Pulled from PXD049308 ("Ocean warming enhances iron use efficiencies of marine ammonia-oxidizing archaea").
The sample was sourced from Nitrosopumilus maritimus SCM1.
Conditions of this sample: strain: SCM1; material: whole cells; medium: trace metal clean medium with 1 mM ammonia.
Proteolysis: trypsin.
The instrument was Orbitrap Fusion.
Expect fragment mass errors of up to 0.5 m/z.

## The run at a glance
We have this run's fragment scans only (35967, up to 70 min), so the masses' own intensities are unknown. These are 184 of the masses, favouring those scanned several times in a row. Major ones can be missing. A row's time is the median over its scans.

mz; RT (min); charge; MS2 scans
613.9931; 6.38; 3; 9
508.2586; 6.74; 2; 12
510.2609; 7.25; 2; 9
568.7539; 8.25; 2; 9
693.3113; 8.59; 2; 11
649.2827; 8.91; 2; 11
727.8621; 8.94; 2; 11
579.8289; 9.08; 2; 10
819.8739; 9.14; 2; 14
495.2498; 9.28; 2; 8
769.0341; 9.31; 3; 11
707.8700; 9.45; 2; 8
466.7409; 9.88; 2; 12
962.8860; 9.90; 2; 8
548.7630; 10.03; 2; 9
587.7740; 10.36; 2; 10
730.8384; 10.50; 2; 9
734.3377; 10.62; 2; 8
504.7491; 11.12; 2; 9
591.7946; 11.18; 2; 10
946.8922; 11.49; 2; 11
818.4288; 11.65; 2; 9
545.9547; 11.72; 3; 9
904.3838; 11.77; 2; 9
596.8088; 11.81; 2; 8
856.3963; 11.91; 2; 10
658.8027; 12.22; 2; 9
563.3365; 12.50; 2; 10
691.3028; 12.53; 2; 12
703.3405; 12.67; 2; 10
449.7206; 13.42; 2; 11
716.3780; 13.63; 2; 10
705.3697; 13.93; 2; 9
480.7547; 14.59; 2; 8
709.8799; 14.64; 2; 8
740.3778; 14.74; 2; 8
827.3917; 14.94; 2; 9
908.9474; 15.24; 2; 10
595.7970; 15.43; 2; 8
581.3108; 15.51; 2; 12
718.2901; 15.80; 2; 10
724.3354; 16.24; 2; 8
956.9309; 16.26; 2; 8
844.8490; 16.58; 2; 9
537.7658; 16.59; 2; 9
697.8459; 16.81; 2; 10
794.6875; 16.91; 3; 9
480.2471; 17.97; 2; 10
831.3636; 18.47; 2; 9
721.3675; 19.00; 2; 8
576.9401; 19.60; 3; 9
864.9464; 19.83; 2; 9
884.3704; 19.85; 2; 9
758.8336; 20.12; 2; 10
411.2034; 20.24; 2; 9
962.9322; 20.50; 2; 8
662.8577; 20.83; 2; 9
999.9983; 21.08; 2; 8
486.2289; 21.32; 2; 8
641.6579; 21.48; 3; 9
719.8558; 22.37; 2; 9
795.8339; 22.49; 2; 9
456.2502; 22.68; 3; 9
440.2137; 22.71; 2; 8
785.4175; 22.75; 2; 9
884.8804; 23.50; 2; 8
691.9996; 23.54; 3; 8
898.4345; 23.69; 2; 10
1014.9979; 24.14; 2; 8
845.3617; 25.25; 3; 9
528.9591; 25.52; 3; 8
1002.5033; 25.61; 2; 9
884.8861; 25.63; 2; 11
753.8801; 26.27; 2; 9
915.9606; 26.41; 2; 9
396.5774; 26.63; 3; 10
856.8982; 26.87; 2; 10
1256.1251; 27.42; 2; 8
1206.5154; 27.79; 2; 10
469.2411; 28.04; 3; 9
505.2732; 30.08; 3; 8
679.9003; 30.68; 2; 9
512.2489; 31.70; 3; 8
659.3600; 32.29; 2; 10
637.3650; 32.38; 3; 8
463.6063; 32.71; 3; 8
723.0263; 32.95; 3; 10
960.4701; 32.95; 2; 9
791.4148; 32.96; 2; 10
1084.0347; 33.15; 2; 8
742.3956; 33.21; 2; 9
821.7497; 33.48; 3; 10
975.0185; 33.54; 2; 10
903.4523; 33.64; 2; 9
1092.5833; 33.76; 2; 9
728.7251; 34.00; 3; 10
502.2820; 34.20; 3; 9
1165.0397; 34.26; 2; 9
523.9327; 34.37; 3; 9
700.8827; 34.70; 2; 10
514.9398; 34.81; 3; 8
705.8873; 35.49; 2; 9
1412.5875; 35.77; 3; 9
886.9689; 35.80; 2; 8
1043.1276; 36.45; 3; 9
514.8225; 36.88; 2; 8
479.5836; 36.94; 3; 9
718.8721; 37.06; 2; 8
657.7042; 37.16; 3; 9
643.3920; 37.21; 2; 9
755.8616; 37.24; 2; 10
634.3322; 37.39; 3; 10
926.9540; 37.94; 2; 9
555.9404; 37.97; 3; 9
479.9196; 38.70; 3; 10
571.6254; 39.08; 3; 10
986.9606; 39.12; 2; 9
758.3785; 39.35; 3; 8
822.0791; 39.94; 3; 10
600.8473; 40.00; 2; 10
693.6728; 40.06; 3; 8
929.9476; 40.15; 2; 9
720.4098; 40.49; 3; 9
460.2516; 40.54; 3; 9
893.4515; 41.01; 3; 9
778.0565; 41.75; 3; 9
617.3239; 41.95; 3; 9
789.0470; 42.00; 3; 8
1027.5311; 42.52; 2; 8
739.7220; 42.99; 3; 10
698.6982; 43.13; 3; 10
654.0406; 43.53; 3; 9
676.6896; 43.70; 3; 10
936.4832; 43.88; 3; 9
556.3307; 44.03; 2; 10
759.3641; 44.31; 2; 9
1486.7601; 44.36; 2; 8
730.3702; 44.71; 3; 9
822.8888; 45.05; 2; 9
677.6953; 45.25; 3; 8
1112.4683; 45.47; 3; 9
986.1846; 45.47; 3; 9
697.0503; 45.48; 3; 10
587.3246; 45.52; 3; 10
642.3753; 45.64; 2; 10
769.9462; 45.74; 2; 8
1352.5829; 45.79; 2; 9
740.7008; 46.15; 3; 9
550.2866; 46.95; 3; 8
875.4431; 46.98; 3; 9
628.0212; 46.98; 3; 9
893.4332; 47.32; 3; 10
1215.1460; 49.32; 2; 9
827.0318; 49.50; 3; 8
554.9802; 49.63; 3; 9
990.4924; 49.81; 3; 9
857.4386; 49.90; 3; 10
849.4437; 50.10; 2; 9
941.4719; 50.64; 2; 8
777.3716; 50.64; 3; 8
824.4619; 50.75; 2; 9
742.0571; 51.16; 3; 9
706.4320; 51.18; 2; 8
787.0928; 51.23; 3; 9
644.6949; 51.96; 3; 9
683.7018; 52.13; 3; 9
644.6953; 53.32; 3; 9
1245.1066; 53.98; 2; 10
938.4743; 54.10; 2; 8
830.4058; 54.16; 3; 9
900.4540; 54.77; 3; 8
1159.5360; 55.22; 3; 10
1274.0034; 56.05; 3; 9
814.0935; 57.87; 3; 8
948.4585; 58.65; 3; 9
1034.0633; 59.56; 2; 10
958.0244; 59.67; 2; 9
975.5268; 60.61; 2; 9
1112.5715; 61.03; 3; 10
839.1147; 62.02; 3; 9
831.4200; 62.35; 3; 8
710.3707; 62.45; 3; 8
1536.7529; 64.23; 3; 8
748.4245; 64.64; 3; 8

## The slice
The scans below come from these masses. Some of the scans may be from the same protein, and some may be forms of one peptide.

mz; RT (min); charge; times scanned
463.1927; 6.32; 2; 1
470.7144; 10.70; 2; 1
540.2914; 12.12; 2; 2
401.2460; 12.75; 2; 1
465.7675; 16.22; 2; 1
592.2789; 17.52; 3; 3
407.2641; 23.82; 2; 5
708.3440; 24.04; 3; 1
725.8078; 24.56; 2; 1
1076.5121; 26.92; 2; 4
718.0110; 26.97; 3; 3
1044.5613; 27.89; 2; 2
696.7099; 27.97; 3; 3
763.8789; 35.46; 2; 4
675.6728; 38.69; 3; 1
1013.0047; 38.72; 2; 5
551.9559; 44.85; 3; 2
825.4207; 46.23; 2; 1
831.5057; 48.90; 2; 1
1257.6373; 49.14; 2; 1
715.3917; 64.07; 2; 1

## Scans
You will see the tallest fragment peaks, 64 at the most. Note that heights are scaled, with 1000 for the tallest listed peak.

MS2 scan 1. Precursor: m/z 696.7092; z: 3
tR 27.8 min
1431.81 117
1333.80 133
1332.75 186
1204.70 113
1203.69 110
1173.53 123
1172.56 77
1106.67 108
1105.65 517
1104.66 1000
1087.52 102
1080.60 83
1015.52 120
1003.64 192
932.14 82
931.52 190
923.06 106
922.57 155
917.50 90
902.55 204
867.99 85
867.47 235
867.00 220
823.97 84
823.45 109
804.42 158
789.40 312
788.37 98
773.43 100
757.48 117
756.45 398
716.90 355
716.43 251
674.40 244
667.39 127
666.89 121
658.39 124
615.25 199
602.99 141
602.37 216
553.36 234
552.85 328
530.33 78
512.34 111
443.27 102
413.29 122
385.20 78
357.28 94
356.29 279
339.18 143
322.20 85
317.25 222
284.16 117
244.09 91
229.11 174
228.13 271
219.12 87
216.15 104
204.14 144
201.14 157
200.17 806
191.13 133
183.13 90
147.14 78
Best match: NLQSTIVEVPNHPINDLGK (0.99)
Peak annotations:
1104.66  y10
200.17  a2
1105.65  y10 13C
756.45  y7 or b7
552.85  y10^2
356.29  b3
228.13  b2
716.43  y13^2
317.25  y3
867.00  y16^2
602.37  y11^2
1332.75  y12 or b12
204.14  y2
339.18  b3-NH3
666.89  y12^2 or b12^2
1431.81  y13
1203.69  y11
823.45  y15^2
443.27  b4
357.28  b3 13C
147.14  y1

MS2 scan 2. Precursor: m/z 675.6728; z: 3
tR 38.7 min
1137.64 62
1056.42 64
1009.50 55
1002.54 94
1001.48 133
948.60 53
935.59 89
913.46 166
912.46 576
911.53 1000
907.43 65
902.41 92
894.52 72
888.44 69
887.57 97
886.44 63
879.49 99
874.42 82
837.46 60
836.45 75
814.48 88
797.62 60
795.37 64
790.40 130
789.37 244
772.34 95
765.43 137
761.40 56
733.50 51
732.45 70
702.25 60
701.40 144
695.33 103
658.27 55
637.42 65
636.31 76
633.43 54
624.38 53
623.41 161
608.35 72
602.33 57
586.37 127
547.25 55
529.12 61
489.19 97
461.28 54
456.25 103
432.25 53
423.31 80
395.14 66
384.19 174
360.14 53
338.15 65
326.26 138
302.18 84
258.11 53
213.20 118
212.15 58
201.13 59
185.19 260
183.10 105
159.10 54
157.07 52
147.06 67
Best match: VLPNGDYQNIPIDYFEK (0.99)
Peak annotations:
911.53  y7
912.46  y7 13C
185.19  a2
701.40  y5
1001.48  b9
586.37  y4
213.20  b2
456.25  y7^2
887.57  b8
1002.54  b9 13C
814.48  y6
423.31  y3
894.52  y7-NH3
888.44  b8 13C
702.25  y5 13C
212.15  y3^2

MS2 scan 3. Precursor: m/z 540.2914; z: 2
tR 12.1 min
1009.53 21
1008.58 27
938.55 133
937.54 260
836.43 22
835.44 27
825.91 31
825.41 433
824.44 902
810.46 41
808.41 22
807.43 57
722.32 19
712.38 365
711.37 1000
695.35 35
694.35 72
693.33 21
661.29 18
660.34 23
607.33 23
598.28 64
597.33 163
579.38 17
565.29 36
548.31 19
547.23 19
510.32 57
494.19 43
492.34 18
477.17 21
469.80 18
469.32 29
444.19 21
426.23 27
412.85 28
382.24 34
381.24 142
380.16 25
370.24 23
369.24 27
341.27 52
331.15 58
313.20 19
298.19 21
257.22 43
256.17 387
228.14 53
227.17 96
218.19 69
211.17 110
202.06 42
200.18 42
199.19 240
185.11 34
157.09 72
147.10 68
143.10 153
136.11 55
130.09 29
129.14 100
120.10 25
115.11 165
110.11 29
Best match: AAIINSEYAK (0.99)
Peak annotations:
711.37  y6
824.44  y7
825.41  y7 13C
256.17  b3
712.38  y6 13C
937.54  y8
115.11  a2
597.33  y5
143.10  b2
381.24  y3
938.55  y8 13C
129.14  y1-H2O
694.35  y6-NH3
218.19  y2
147.10  y1
598.28  y5 13C
510.32  y4
807.43  y7-NH3
136.11  imm Y
341.27  a4
695.35  y6-NH3 13C
382.24  y3 13C
469.32  y8^2
412.85  y7^2
1008.58  y9
369.24  b4
808.41  y7-NH3 13C
693.33  y6-H2O
1009.53  y9 13C
579.38  y5-H2O

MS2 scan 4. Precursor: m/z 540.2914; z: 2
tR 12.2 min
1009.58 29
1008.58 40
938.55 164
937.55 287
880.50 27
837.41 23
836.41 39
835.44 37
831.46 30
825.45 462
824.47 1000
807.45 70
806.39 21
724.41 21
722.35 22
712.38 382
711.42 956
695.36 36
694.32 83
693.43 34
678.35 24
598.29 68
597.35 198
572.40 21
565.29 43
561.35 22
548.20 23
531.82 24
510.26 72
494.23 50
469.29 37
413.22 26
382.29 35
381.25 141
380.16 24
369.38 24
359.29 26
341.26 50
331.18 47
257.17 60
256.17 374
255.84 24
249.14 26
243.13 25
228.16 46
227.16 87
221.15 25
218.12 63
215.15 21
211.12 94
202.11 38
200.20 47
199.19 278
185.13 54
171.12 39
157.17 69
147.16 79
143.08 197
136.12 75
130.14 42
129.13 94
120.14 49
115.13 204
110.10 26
Same precursor as scan 3 and at about the same time. Recurring here: scan 3's y3, y4, y5, y6, y7, y8, y8^2 and y9.
Best match: AAIINSEYAK (0.99)
Peak annotations:
824.47  y7
711.42  y6
825.45  y7 13C
712.38  y6 13C
256.17  b3
937.55  y8
115.13  a2
597.35  y5
143.08  b2
938.55  y8 13C
381.25  y3
129.13  y1-H2O
694.32  y6-NH3
147.16  y1
136.12  imm Y
510.26  y4
807.45  y7-NH3
598.29  y5 13C
218.12  y2
341.26  a4
1008.58  y9
469.29  y8^2
695.36  y6-NH3 13C
382.29  y3 13C
693.43  y6-H2O
1009.58  y9 13C
369.38  b4
806.39  y7-H2O

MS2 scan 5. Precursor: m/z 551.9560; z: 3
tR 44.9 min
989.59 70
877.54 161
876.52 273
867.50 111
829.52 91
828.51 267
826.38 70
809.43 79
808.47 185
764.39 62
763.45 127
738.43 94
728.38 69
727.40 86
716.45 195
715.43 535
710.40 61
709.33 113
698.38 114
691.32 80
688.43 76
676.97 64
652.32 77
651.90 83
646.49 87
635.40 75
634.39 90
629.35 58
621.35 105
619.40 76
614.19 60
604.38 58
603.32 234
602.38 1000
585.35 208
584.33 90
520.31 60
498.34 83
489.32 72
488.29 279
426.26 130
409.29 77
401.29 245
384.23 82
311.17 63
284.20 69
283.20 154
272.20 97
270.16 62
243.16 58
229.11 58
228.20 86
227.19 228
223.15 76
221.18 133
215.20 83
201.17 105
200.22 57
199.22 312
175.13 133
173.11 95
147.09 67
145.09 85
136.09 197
Best match: YFDITSVLINSPER (0.99)
Peak annotations:
602.38  y5
715.43  y6
488.29  y4
828.51  y7
401.29  y3
603.32  y5 13C
585.35  y5-NH3
136.09  imm Y
716.45  y6 13C
808.47  b7-H2O
283.20  a2
175.13  y1
426.26  b3
698.38  y6-NH3
709.33  b6-H2O
201.17  y3^2
829.52  y7 13C
727.40  b6
384.23  y3-NH3
809.43  b7-H2O 13C
489.32  y4 13C
826.38  b7
311.17  b2
710.40  b6-H2O 13C

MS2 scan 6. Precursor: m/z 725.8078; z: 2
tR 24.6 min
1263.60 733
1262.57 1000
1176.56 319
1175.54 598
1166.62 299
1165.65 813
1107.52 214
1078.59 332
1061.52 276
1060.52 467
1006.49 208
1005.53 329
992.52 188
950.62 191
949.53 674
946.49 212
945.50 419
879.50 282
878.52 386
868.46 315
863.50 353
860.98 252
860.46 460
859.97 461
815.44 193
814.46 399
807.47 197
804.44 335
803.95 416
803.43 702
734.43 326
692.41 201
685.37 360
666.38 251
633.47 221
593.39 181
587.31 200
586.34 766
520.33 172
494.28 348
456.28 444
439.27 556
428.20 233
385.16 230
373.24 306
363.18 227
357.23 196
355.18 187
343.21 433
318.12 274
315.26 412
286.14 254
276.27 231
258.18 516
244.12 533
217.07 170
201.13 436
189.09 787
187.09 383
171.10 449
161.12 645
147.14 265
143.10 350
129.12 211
Best match: STSDDMEVFYEK (0.99)
Peak annotations:
1262.57  y10
189.09  b2
586.34  y4
1263.60  y10 13C
161.12  a2
1175.54  y9
439.27  y3
258.18  b3-H2O
1060.52  y8
171.10  b2-H2O
945.50  y7
814.46  y6
685.37  y5
1176.56  y9 13C
373.24  b4-H2O
1061.52  y8 13C
147.14  y1
276.27  y2 or b3
363.18  a4
946.49  y7 13C
129.12  y1-H2O
587.31  y4 13C
815.44  y6 13C

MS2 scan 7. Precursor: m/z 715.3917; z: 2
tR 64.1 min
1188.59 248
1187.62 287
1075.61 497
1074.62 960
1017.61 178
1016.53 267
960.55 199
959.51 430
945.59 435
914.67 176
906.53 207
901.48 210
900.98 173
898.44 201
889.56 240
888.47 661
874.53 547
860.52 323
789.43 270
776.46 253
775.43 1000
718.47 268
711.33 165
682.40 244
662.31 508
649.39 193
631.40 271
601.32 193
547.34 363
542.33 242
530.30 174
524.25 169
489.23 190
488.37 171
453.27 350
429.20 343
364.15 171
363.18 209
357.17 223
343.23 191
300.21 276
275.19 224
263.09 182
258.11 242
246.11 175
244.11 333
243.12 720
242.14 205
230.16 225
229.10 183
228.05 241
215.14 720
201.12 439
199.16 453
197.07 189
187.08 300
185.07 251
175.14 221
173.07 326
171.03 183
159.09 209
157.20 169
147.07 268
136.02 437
Best match: ELIDAILDALGMR (0.99)
Peak annotations:
775.43  y7
1074.62  y10
215.14  a2
243.12  b2
888.47  y8
662.31  y6
1075.61  y10 13C
959.51  y9
547.34  y5
453.27  b4-H2O
1187.62  y11
776.46  y7 13C
1188.59  y11 13C
542.33  b5
889.56  y8 13C
175.14  y1
363.18  y3
960.55  y9 13C
530.30  y5-NH3
524.25  b5-H2O

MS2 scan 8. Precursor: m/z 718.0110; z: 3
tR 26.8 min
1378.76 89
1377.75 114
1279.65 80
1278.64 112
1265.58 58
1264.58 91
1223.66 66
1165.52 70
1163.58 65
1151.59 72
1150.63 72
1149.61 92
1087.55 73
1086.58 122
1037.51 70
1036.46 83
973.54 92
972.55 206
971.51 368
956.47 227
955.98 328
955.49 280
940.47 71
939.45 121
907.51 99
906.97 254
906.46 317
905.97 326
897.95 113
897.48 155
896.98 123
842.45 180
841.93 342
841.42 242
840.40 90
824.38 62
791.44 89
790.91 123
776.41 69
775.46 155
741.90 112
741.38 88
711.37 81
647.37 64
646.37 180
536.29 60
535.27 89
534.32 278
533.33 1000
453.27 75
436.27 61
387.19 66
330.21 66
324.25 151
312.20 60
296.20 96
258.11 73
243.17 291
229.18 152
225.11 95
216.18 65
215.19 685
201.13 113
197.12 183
Best match: EIVETVEEHDPVEIPC[+57.0215]EK (0.99)
Peak annotations:
533.33  y4
215.19  a2
971.51  y8
905.97  y15^2
243.17  b2
955.49  y16^2
534.32  y4 13C
841.42  y14^2
972.55  y8 13C
646.37  y5
775.46  y6
324.25  b3-H2O
896.98  y15-H2O^2
790.91  y13^2
1086.58  y9
1377.75  b12
1278.64  b11
225.11  b2-H2O
1378.76  b12 13C
741.38  y12^2
1279.65  b11 13C
453.27  b4-H2O
1087.55  y9 13C
776.41  y6 13C
1223.66  y10
1163.58  b10-H2O
647.37  y5 13C
436.27  y3

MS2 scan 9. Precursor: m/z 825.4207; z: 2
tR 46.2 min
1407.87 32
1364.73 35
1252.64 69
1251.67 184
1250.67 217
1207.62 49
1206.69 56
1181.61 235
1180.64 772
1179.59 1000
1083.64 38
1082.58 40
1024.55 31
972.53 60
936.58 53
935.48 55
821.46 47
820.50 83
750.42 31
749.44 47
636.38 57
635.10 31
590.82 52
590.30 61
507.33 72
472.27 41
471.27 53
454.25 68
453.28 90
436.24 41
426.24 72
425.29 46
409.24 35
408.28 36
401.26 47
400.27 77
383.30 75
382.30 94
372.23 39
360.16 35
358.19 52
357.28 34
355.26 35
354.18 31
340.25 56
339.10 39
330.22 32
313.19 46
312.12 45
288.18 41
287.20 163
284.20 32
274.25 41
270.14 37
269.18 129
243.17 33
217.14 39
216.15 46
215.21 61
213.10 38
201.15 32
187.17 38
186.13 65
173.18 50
Best match: ANTLAPFDALEAFNR (0.99)
Peak annotations:
1179.59  y10
1180.64  y10 13C
1250.67  y11
1251.67  y11 13C
287.20  b3
269.18  b3-H2O
382.30  b4-H2O
453.28  b5-H2O
820.50  y7
400.27  b4
507.33  y4
186.13  b2
590.30  y10^2
636.38  y5
935.48  y8
471.27  b5
821.46  y7 13C
749.44  y6
436.24  y3
1082.58  y9
372.23  a4

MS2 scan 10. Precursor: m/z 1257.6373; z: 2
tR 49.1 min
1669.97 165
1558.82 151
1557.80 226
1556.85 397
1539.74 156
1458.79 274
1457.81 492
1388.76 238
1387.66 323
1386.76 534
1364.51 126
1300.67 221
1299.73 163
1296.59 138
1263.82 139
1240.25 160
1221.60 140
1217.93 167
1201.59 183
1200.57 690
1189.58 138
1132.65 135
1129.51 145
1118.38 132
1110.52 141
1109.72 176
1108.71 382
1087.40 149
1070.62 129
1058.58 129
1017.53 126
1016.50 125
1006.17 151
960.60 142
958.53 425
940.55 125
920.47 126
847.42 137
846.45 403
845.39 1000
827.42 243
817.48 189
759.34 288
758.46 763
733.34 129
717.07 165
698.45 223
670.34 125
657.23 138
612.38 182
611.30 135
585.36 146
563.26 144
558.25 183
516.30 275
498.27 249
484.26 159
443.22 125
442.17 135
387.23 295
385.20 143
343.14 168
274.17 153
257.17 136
Best match: EISGEISEIVASVNQLSPEEQQK (0.99)
Peak annotations:
845.39  y7 or b8
758.46  y6
1200.57  y10
1386.76  y12
1457.81  y13
958.53  y8 or b9
1556.85  y14
1387.66  y12 13C
387.23  b4
759.34  y6 13C
516.30  b5
1458.79  y13 13C
498.27  b5-H2O
827.42  b8-H2O or y7-H2O
1557.80  y14 13C
698.45  b7-H2O
817.48  a8
1201.59  y10 13C
612.38  b6-NH3
1669.97  y15
1299.73  y11
1539.74  b15-NH3 or y14-NH3
385.20  y3-H2O
257.17  y2-H2O
611.30  b6-H2O
940.55  b9-H2O or y8-H2O

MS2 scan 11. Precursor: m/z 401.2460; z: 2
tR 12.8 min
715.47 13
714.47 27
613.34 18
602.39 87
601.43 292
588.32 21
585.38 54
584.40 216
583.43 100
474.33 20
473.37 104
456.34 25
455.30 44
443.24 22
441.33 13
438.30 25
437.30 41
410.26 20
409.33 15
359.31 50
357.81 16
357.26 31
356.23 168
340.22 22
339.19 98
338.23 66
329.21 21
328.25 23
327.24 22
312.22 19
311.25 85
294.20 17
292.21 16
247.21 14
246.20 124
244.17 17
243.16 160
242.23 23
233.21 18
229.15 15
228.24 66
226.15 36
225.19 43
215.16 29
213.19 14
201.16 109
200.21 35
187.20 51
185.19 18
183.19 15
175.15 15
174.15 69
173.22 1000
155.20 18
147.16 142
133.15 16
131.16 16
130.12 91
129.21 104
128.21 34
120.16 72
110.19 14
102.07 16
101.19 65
Best match: SLQNIVK (0.99)
Peak annotations:
173.22  a2
601.43  y5
584.40  y5-NH3
147.16  y1
246.20  y2
201.16  b2
129.21  y1-H2O
473.37  y4
583.43  y5-H2O
602.39  y5 13C
311.25  b3-H2O
228.24  y2-H2O
585.38  y5-NH3 13C
359.31  y3
455.30  y4-H2O
714.47  y6
443.24  b4
329.21  b3
474.33  y4 13C
715.47  y6 13C

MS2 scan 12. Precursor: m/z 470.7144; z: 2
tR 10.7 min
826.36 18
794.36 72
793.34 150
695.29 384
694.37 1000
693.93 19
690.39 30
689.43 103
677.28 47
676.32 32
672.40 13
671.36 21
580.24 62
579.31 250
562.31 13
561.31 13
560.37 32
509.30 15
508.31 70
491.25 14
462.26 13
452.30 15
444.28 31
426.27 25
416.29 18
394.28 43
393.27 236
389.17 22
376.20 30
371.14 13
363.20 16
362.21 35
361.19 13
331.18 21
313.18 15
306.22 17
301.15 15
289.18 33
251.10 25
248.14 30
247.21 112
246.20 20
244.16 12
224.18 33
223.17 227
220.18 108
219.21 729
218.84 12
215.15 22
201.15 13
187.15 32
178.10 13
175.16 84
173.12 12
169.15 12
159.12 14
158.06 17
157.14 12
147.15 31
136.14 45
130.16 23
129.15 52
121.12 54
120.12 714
Best match: FVDADSMR (0.99)
Peak annotations:
694.37  y6
219.21  a2
695.29  y6 13C
579.31  y5
393.27  y3
793.34  y7
247.21  b2
175.16  y1
794.36  y7 13C
508.31  y4
580.24  y5 13C
677.28  y6-NH3
394.28  y3 13C
362.21  b3
289.18  y2-NH3
676.32  y6-H2O
376.20  y3-NH3
509.30  y4 13C

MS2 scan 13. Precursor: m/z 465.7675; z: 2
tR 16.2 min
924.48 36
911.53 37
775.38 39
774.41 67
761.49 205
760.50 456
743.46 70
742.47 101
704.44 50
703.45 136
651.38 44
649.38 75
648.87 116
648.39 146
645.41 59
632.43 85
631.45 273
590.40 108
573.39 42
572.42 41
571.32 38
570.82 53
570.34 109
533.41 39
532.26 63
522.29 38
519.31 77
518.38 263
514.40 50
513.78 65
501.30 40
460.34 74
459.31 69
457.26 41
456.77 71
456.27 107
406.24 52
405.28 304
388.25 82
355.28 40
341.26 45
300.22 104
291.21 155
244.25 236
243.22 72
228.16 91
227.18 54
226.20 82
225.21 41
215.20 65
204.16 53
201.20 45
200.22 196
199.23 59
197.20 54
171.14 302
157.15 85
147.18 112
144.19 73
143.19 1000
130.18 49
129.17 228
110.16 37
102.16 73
Best match: GIELINSGK (0.99)
Peak annotations:
143.19  a2
760.50  y7
405.28  y4
171.14  b2
631.45  y6
518.38  y5
129.17  y1-H2O
761.49  y7 13C
291.21  y3
147.18  y1
300.22  b3
742.47  y7-H2O
632.43  y6 13C
388.25  y4-NH3
519.31  y5 13C
204.16  y2
406.24  y4 13C
501.30  y5-NH3

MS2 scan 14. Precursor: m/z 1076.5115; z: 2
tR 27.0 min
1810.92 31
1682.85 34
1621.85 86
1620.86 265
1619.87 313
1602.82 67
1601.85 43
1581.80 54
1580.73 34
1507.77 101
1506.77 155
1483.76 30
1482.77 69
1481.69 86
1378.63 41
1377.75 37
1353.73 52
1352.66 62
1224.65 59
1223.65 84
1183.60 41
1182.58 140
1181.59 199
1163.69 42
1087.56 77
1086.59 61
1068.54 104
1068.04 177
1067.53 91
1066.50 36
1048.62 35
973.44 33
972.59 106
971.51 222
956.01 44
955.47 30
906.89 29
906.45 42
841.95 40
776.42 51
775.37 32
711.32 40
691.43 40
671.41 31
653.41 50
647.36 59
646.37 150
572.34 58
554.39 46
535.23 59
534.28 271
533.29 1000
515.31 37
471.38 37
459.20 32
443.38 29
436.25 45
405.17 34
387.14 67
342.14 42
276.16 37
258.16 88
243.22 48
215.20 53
Same neutral mass as scan 8, in a different charge state and at about the same time. Recurring here: that scan's y3, y4, y5, y6, y8, y9, y10 and y16^2.
Best match: EIVETVEEHDPVEIPC[+57.0215]EK (0.99)
Peak annotations:
533.29  y4
1619.87  b14
534.28  y4 13C
1620.86  b14 13C
971.51  y8
1181.59  b10
1506.77  b13
646.37  y5
1182.58  b10 13C
972.59  y8 13C
1507.77  b13 13C
1067.53  precursor-H2O^2
258.16  y2-H2O
1481.69  y12
1223.65  y10
1482.77  y12 13C
1602.82  b14-NH3
1352.66  y11
1086.59  y9
1224.65  y10 13C
647.36  y5 13C
572.34  b5
215.20  a2
1353.73  y11 13C
653.41  b6-H2O
243.22  b2
554.39  b5-H2O
436.25  y3
1601.85  b14-H2O
342.14  b3
1163.69  b10-H2O
515.31  y4-H2O
1377.75  b12
276.16  y2
471.38  b4
1066.50  b9
1048.62  b9-H2O
1580.73  y13
775.37  y6
671.41  b6
1810.92  y15
955.47  y16^2
443.38  a4

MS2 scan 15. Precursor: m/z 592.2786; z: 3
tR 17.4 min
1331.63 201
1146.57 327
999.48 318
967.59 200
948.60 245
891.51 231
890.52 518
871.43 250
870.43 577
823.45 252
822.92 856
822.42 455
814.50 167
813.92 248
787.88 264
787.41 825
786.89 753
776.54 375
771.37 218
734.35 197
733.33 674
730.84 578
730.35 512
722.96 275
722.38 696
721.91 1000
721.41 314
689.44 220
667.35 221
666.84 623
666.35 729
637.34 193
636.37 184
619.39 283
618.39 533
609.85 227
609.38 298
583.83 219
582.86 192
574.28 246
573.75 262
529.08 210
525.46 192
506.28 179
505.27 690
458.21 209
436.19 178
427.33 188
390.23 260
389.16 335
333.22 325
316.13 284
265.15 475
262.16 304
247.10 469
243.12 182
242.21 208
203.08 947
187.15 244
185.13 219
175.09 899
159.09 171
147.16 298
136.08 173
Best match: MALQNAFEHGGQTQDK (0.99)
Peak annotations:
203.08  b2
175.09  a2
786.89  y14^2
666.35  y12^2
733.33  y7
870.43  y8
730.35  y13^2
822.42  y15^2
776.54  b7
1146.57  y10
999.48  y9
262.16  y2
147.16  y1
609.38  y11^2
316.13  b3
573.75  y10^2
390.23  y3
871.43  y8 13C
185.13  b2-H2O
1331.63  y12
734.35  y7 13C
436.19  y8^2

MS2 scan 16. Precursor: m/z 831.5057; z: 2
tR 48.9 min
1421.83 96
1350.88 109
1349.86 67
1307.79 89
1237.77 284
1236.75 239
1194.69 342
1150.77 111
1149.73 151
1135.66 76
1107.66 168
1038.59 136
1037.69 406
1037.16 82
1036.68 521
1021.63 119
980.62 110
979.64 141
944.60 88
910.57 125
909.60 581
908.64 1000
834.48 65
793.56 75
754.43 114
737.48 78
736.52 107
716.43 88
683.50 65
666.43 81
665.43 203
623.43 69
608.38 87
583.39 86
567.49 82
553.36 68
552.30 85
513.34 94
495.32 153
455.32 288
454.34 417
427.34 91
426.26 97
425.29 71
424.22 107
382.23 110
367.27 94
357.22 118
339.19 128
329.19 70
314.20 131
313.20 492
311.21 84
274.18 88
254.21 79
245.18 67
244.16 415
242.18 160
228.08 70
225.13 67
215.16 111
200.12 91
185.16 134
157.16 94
Best match: ALQLSLGAPPFIPIPK (0.99)
Peak annotations:
908.64  y8
909.60  y8 13C
1036.68  y10
313.20  b3
454.34  y4
244.16  y2
1236.75  y12
665.43  b7-H2O
495.32  b5-H2O
1149.73  y11
979.64  y9
185.16  b2
339.19  y3-H2O
357.22  y3
754.43  b8
1150.77  y11 13C
980.62  y9 13C
736.52  b8-H2O
426.26  b4
513.34  b5
157.16  a2
608.38  b6-H2O
567.49  y5
793.56  y7-H2O
1349.86  y13
834.48  b9-NH3
683.50  b7

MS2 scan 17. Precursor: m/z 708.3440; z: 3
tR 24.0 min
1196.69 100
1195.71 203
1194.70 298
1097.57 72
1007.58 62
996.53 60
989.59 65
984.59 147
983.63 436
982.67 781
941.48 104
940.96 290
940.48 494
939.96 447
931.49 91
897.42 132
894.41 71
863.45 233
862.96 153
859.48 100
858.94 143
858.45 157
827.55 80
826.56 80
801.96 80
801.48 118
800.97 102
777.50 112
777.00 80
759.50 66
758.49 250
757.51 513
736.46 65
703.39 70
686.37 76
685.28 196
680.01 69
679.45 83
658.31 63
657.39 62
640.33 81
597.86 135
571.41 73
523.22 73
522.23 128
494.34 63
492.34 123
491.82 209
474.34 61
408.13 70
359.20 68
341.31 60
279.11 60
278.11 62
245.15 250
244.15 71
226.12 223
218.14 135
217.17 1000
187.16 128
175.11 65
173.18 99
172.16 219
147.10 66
Best match: MIYDENYPDPKPGESLVR (0.99)
Peak annotations:
217.17  a2
982.67  y9
757.51  y7
939.96  y16^2
983.63  y9 13C
1194.70  y11
758.49  y7 13C
245.15  b2
491.82  y9^2
1195.71  y11 13C
858.45  y15^2
597.86  y11^2
800.97  y14^2
679.45  y12^2
571.41  b9^2
1097.57  y10
408.13  b3
736.46  y13^2
175.11  y1
474.34  y4
996.53  y17^2

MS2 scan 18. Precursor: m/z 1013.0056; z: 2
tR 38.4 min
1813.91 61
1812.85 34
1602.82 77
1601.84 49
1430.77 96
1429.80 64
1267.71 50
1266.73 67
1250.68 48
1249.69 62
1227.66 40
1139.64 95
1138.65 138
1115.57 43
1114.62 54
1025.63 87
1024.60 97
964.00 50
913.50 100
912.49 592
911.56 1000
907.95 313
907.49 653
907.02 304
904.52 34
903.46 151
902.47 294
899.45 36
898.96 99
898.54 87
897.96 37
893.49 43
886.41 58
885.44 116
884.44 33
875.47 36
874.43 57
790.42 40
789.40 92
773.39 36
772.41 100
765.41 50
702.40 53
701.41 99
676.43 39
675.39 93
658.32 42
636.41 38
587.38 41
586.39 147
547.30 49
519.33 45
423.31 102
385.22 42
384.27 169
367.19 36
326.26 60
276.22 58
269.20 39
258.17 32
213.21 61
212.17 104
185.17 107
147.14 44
Same neutral mass as scan 2, in a different charge state and at about the same time. Shared peaks include scan 2's b2, y3, y4, y5 and y7.
Best match: VLPNGDYQNIPIDYFEK (0.99)
Peak annotations:
911.56  y7
912.49  y7 13C
907.02  y15^2
586.39  y4
1138.65  y9
185.17  a2
423.31  y3
701.41  y5
1024.60  y8
1139.64  y9 13C
1602.82  b14
1266.73  y10
1429.80  y11
1249.69  y10-NH3
213.21  b2
276.22  y2
1114.62  b10
702.40  y5 13C
1267.71  y10 13C
1601.84  y13
1250.68  y10-NH3 13C
147.14  y1
893.49  y7-H2O
1115.57  b10 13C
587.38  y4 13C
897.96  y15-H2O^2
1812.85  y15
258.17  y2-H2O

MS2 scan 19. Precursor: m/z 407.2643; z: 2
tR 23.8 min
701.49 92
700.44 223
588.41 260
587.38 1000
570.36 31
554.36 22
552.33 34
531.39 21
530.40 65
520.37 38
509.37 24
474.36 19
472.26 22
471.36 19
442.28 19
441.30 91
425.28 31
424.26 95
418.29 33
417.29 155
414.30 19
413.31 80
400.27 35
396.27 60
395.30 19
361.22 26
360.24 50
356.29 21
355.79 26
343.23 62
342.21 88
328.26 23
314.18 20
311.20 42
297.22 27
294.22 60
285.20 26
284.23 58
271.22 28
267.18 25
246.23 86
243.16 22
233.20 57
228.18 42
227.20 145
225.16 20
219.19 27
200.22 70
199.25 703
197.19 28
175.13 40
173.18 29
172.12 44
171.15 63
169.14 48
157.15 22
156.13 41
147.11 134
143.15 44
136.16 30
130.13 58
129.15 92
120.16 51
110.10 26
Best match: LLGLGNVK (0.99)
Peak annotations:
587.38  y6
199.25  a2
588.41  y6 13C
700.44  y7
417.29  y4
227.20  b2
147.11  y1
129.15  y1-H2O
701.49  y7 13C
342.21  y3-H2O
246.23  y2
530.40  y5
284.23  b3
360.24  y3
400.27  y4-NH3
418.29  y4 13C
570.36  y6-NH3
531.39  y5 13C

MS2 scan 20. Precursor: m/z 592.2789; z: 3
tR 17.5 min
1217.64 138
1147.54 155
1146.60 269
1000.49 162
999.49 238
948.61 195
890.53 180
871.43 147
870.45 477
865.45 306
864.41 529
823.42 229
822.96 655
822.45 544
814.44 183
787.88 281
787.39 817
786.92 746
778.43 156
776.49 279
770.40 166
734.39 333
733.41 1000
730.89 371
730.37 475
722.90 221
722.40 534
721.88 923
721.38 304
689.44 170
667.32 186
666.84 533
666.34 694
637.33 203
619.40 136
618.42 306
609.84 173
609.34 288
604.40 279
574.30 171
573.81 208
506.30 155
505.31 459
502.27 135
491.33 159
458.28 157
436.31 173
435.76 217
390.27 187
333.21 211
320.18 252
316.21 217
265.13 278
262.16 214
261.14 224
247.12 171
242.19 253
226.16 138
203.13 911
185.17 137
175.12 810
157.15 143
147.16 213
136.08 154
Same precursor as scan 15 and at about the same time. The peaks in common include scan 15's y9, y10, y10^2, y11^2, y12^2, y13^2, y14^2 and y15^2.
Best match: MALQNAFEHGGQTQDK (0.99)
Peak annotations:
733.41  y7
203.13  b2
175.12  a2
786.92  y14^2
666.34  y12^2
822.45  y15^2
870.45  y8
730.37  y13^2
734.39  y7 13C
609.34  y11^2
776.49  b7
1146.60  y10
999.49  y9
435.76  y8^2
316.21  b3
147.16  y1
573.81  y10^2
390.27  y3
1000.49  y9 13C
491.33  y4
1147.54  y10 13C
871.43  y8 13C
1217.64  y11
185.17  b2-H2O

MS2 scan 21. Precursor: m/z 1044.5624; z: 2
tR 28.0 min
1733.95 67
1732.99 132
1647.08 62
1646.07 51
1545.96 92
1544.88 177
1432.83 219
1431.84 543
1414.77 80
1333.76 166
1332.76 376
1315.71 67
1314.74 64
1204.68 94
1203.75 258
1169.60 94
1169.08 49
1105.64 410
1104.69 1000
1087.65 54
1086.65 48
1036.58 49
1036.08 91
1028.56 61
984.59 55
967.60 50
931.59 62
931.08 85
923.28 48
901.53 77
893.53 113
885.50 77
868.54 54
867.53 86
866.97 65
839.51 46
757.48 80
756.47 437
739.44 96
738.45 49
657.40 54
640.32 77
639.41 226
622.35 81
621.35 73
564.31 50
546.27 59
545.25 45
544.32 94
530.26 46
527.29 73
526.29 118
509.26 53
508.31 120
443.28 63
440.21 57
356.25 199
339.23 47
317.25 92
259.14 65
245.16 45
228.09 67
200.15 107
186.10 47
The same neutral mass as scan 1, at another charge and at about the same time. Shared peaks include scan 1's b2, b3, b4, y3, y10, y11, y13 and y16^2.
Best match: NLQSTIVEVPNHPINDLGK (0.99)
Peak annotations:
1104.69  y10
1431.84  y13
756.47  y7 or b7
1105.64  y10 13C
1332.76  y12
1203.75  y11
639.41  b6-H2O
1432.83  y13 13C
356.25  b3
1544.88  y14
1333.76  y12 13C
1732.99  y16
526.29  b5-H2O
893.53  y8
200.15  a2
739.44  b7-NH3 or y7-NH3
1204.68  y11 13C
544.32  b5
1545.96  y14 13C
317.25  y3
867.53  b8-H2O
931.08  y17^2
1414.77  y13-NH3
885.50  b8
228.09  b2
1733.95  y16 13C
866.97  y16^2
443.28  b4
1647.08  y15 13C
546.27  y5
984.59  b9
657.40  b6
1087.65  y10-NH3
1646.07  y15
967.60  b9-NH3
1086.65  y10-H2O
186.10  y2-H2O
339.23  b3-NH3
545.25  b5 13C

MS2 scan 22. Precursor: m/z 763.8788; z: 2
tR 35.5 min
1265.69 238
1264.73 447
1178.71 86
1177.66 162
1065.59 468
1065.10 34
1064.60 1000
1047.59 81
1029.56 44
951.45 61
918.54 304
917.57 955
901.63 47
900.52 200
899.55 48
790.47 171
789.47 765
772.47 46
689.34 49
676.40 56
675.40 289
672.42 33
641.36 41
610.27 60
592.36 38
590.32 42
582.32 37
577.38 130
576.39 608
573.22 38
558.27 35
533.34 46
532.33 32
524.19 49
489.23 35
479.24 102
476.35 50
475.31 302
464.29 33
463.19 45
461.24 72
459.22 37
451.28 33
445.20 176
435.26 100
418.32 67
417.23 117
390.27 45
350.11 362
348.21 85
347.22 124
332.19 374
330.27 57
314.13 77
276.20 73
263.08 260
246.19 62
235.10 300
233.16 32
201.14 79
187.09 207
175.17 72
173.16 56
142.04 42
Best match: MMSLFQNVTGATAR (0.99)
Peak annotations:
1064.60  y10
917.57  y9
789.47  y8
576.39  y6
1264.73  y12
332.19  b3-H2O
350.11  b3
918.54  y9 13C
475.31  y5
235.10  a2
675.40  y7
263.08  b2
1265.69  y12 13C
900.52  y9-NH3
445.20  b4-H2O
790.47  y8 13C
1177.66  y11
577.38  y6 13C
347.22  y3
435.26  a4
1178.71  y11 13C
1047.59  y10-NH3
175.17  y1
418.32  y4
246.19  y2
951.45  b8
610.27  b5
330.27  y3-NH3
676.40  y7 13C
476.35  y5 13C
899.55  y9-H2O
901.63  y9-NH3 13C
772.47  y8-NH3
463.19  b4
592.36  b5-H2O
459.22  y9^2
582.32  a5
558.27  y6-H2O

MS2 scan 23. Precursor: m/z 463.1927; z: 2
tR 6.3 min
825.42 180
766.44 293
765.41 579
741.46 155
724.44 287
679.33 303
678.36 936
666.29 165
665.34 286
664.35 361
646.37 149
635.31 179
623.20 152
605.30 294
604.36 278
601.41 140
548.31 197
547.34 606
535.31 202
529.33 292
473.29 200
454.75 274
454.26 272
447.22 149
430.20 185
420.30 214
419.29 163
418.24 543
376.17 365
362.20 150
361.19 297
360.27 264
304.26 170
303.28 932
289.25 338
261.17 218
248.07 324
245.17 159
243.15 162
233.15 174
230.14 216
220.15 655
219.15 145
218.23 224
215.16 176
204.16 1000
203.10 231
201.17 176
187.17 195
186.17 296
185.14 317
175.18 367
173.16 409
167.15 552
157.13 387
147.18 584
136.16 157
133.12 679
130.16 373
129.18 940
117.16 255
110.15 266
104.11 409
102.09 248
Best match: C[+57.0215]SMEDVGK (0.99)
Peak annotations:
204.16  y2
129.18  y1-H2O
678.36  y6
303.28  y3
133.12  a1
220.15  a2
547.34  y5
147.18  y1
765.41  y7
418.24  y4
104.11  imm M
248.07  b2
679.33  y6 13C
361.19  b3-H2O
605.30  b5-H2O
766.44  y7 13C
529.33  y5-H2O
454.26  precursor-H2O^2
230.14  b2-H2O
548.31  y5 13C
419.29  y4 13C
623.20  b5

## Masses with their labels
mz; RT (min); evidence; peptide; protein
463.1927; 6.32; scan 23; C[+57.0215]SMEDVGK; gltX
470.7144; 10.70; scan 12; FVDADSMR; gltX
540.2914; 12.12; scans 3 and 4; AAIINSEYAK; gltX
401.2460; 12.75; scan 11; SLQNIVK; nusA
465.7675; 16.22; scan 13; GIELINSGK; gltX
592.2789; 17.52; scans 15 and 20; MALQNAFEHGGQTQDK; gltX
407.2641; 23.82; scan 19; LLGLGNVK; gltX
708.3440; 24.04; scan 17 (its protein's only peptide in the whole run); MIYDENYPDPKPGESLVR; Alcohol dehydrogenase GroES domain protein (A9A566) (rests on one peptide)
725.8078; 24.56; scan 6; STSDDMEVFYEK; gltX
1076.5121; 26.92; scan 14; EIVETVEEHDPVEIPC[+57.0215]EK; rpo6
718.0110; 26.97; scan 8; EIVETVEEHDPVEIPC[+57.0215]EK; rpo6
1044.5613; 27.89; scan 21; NLQSTIVEVPNHPINDLGK; gltX
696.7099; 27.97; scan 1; NLQSTIVEVPNHPINDLGK; gltX
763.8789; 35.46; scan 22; MMSLFQNVTGATAR; nusA
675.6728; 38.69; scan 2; VLPNGDYQNIPIDYFEK; rpo6
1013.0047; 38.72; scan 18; VLPNGDYQNIPIDYFEK; rpo6
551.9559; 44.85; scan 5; YFDITSVLINSPER; nusA
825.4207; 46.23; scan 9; ANTLAPFDALEAFNR; gltX
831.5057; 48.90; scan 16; ALQLSLGAPPFIPIPK; rpo6
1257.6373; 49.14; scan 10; EISGEISEIVASVNQLSPEEQQK; gltX
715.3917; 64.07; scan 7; ELIDAILDALGMR; gltX

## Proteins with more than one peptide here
- Scans 1, 3, 4, 6, 7, 9, 10, 12, 13, 15, 19, 20, 21 and 23: 11 peptides of Glutamate--tRNA ligase (gltX, A9A423). These scans cover residues 12-27, 46-68, 120-129, 171-191, 214-221, 306-318, 385-399, 401-408, 422-440 and 467-474 of its 569 residues.
- Scans 2, 8, 14, 16 and 18: 3 peptides of DNA-directed RNA polymerase subunit Rpo6 (rpo6, A9A2B7). These scans cover residues 86-103, 126-141 and 166-182 of its 182 residues.
- Scans 5, 11 and 22: 3 peptides of Probable transcription termination protein NusA (nusA, A9A465). These scans cover residues 14-27, 60-66 and 136-149 of its 154 residues.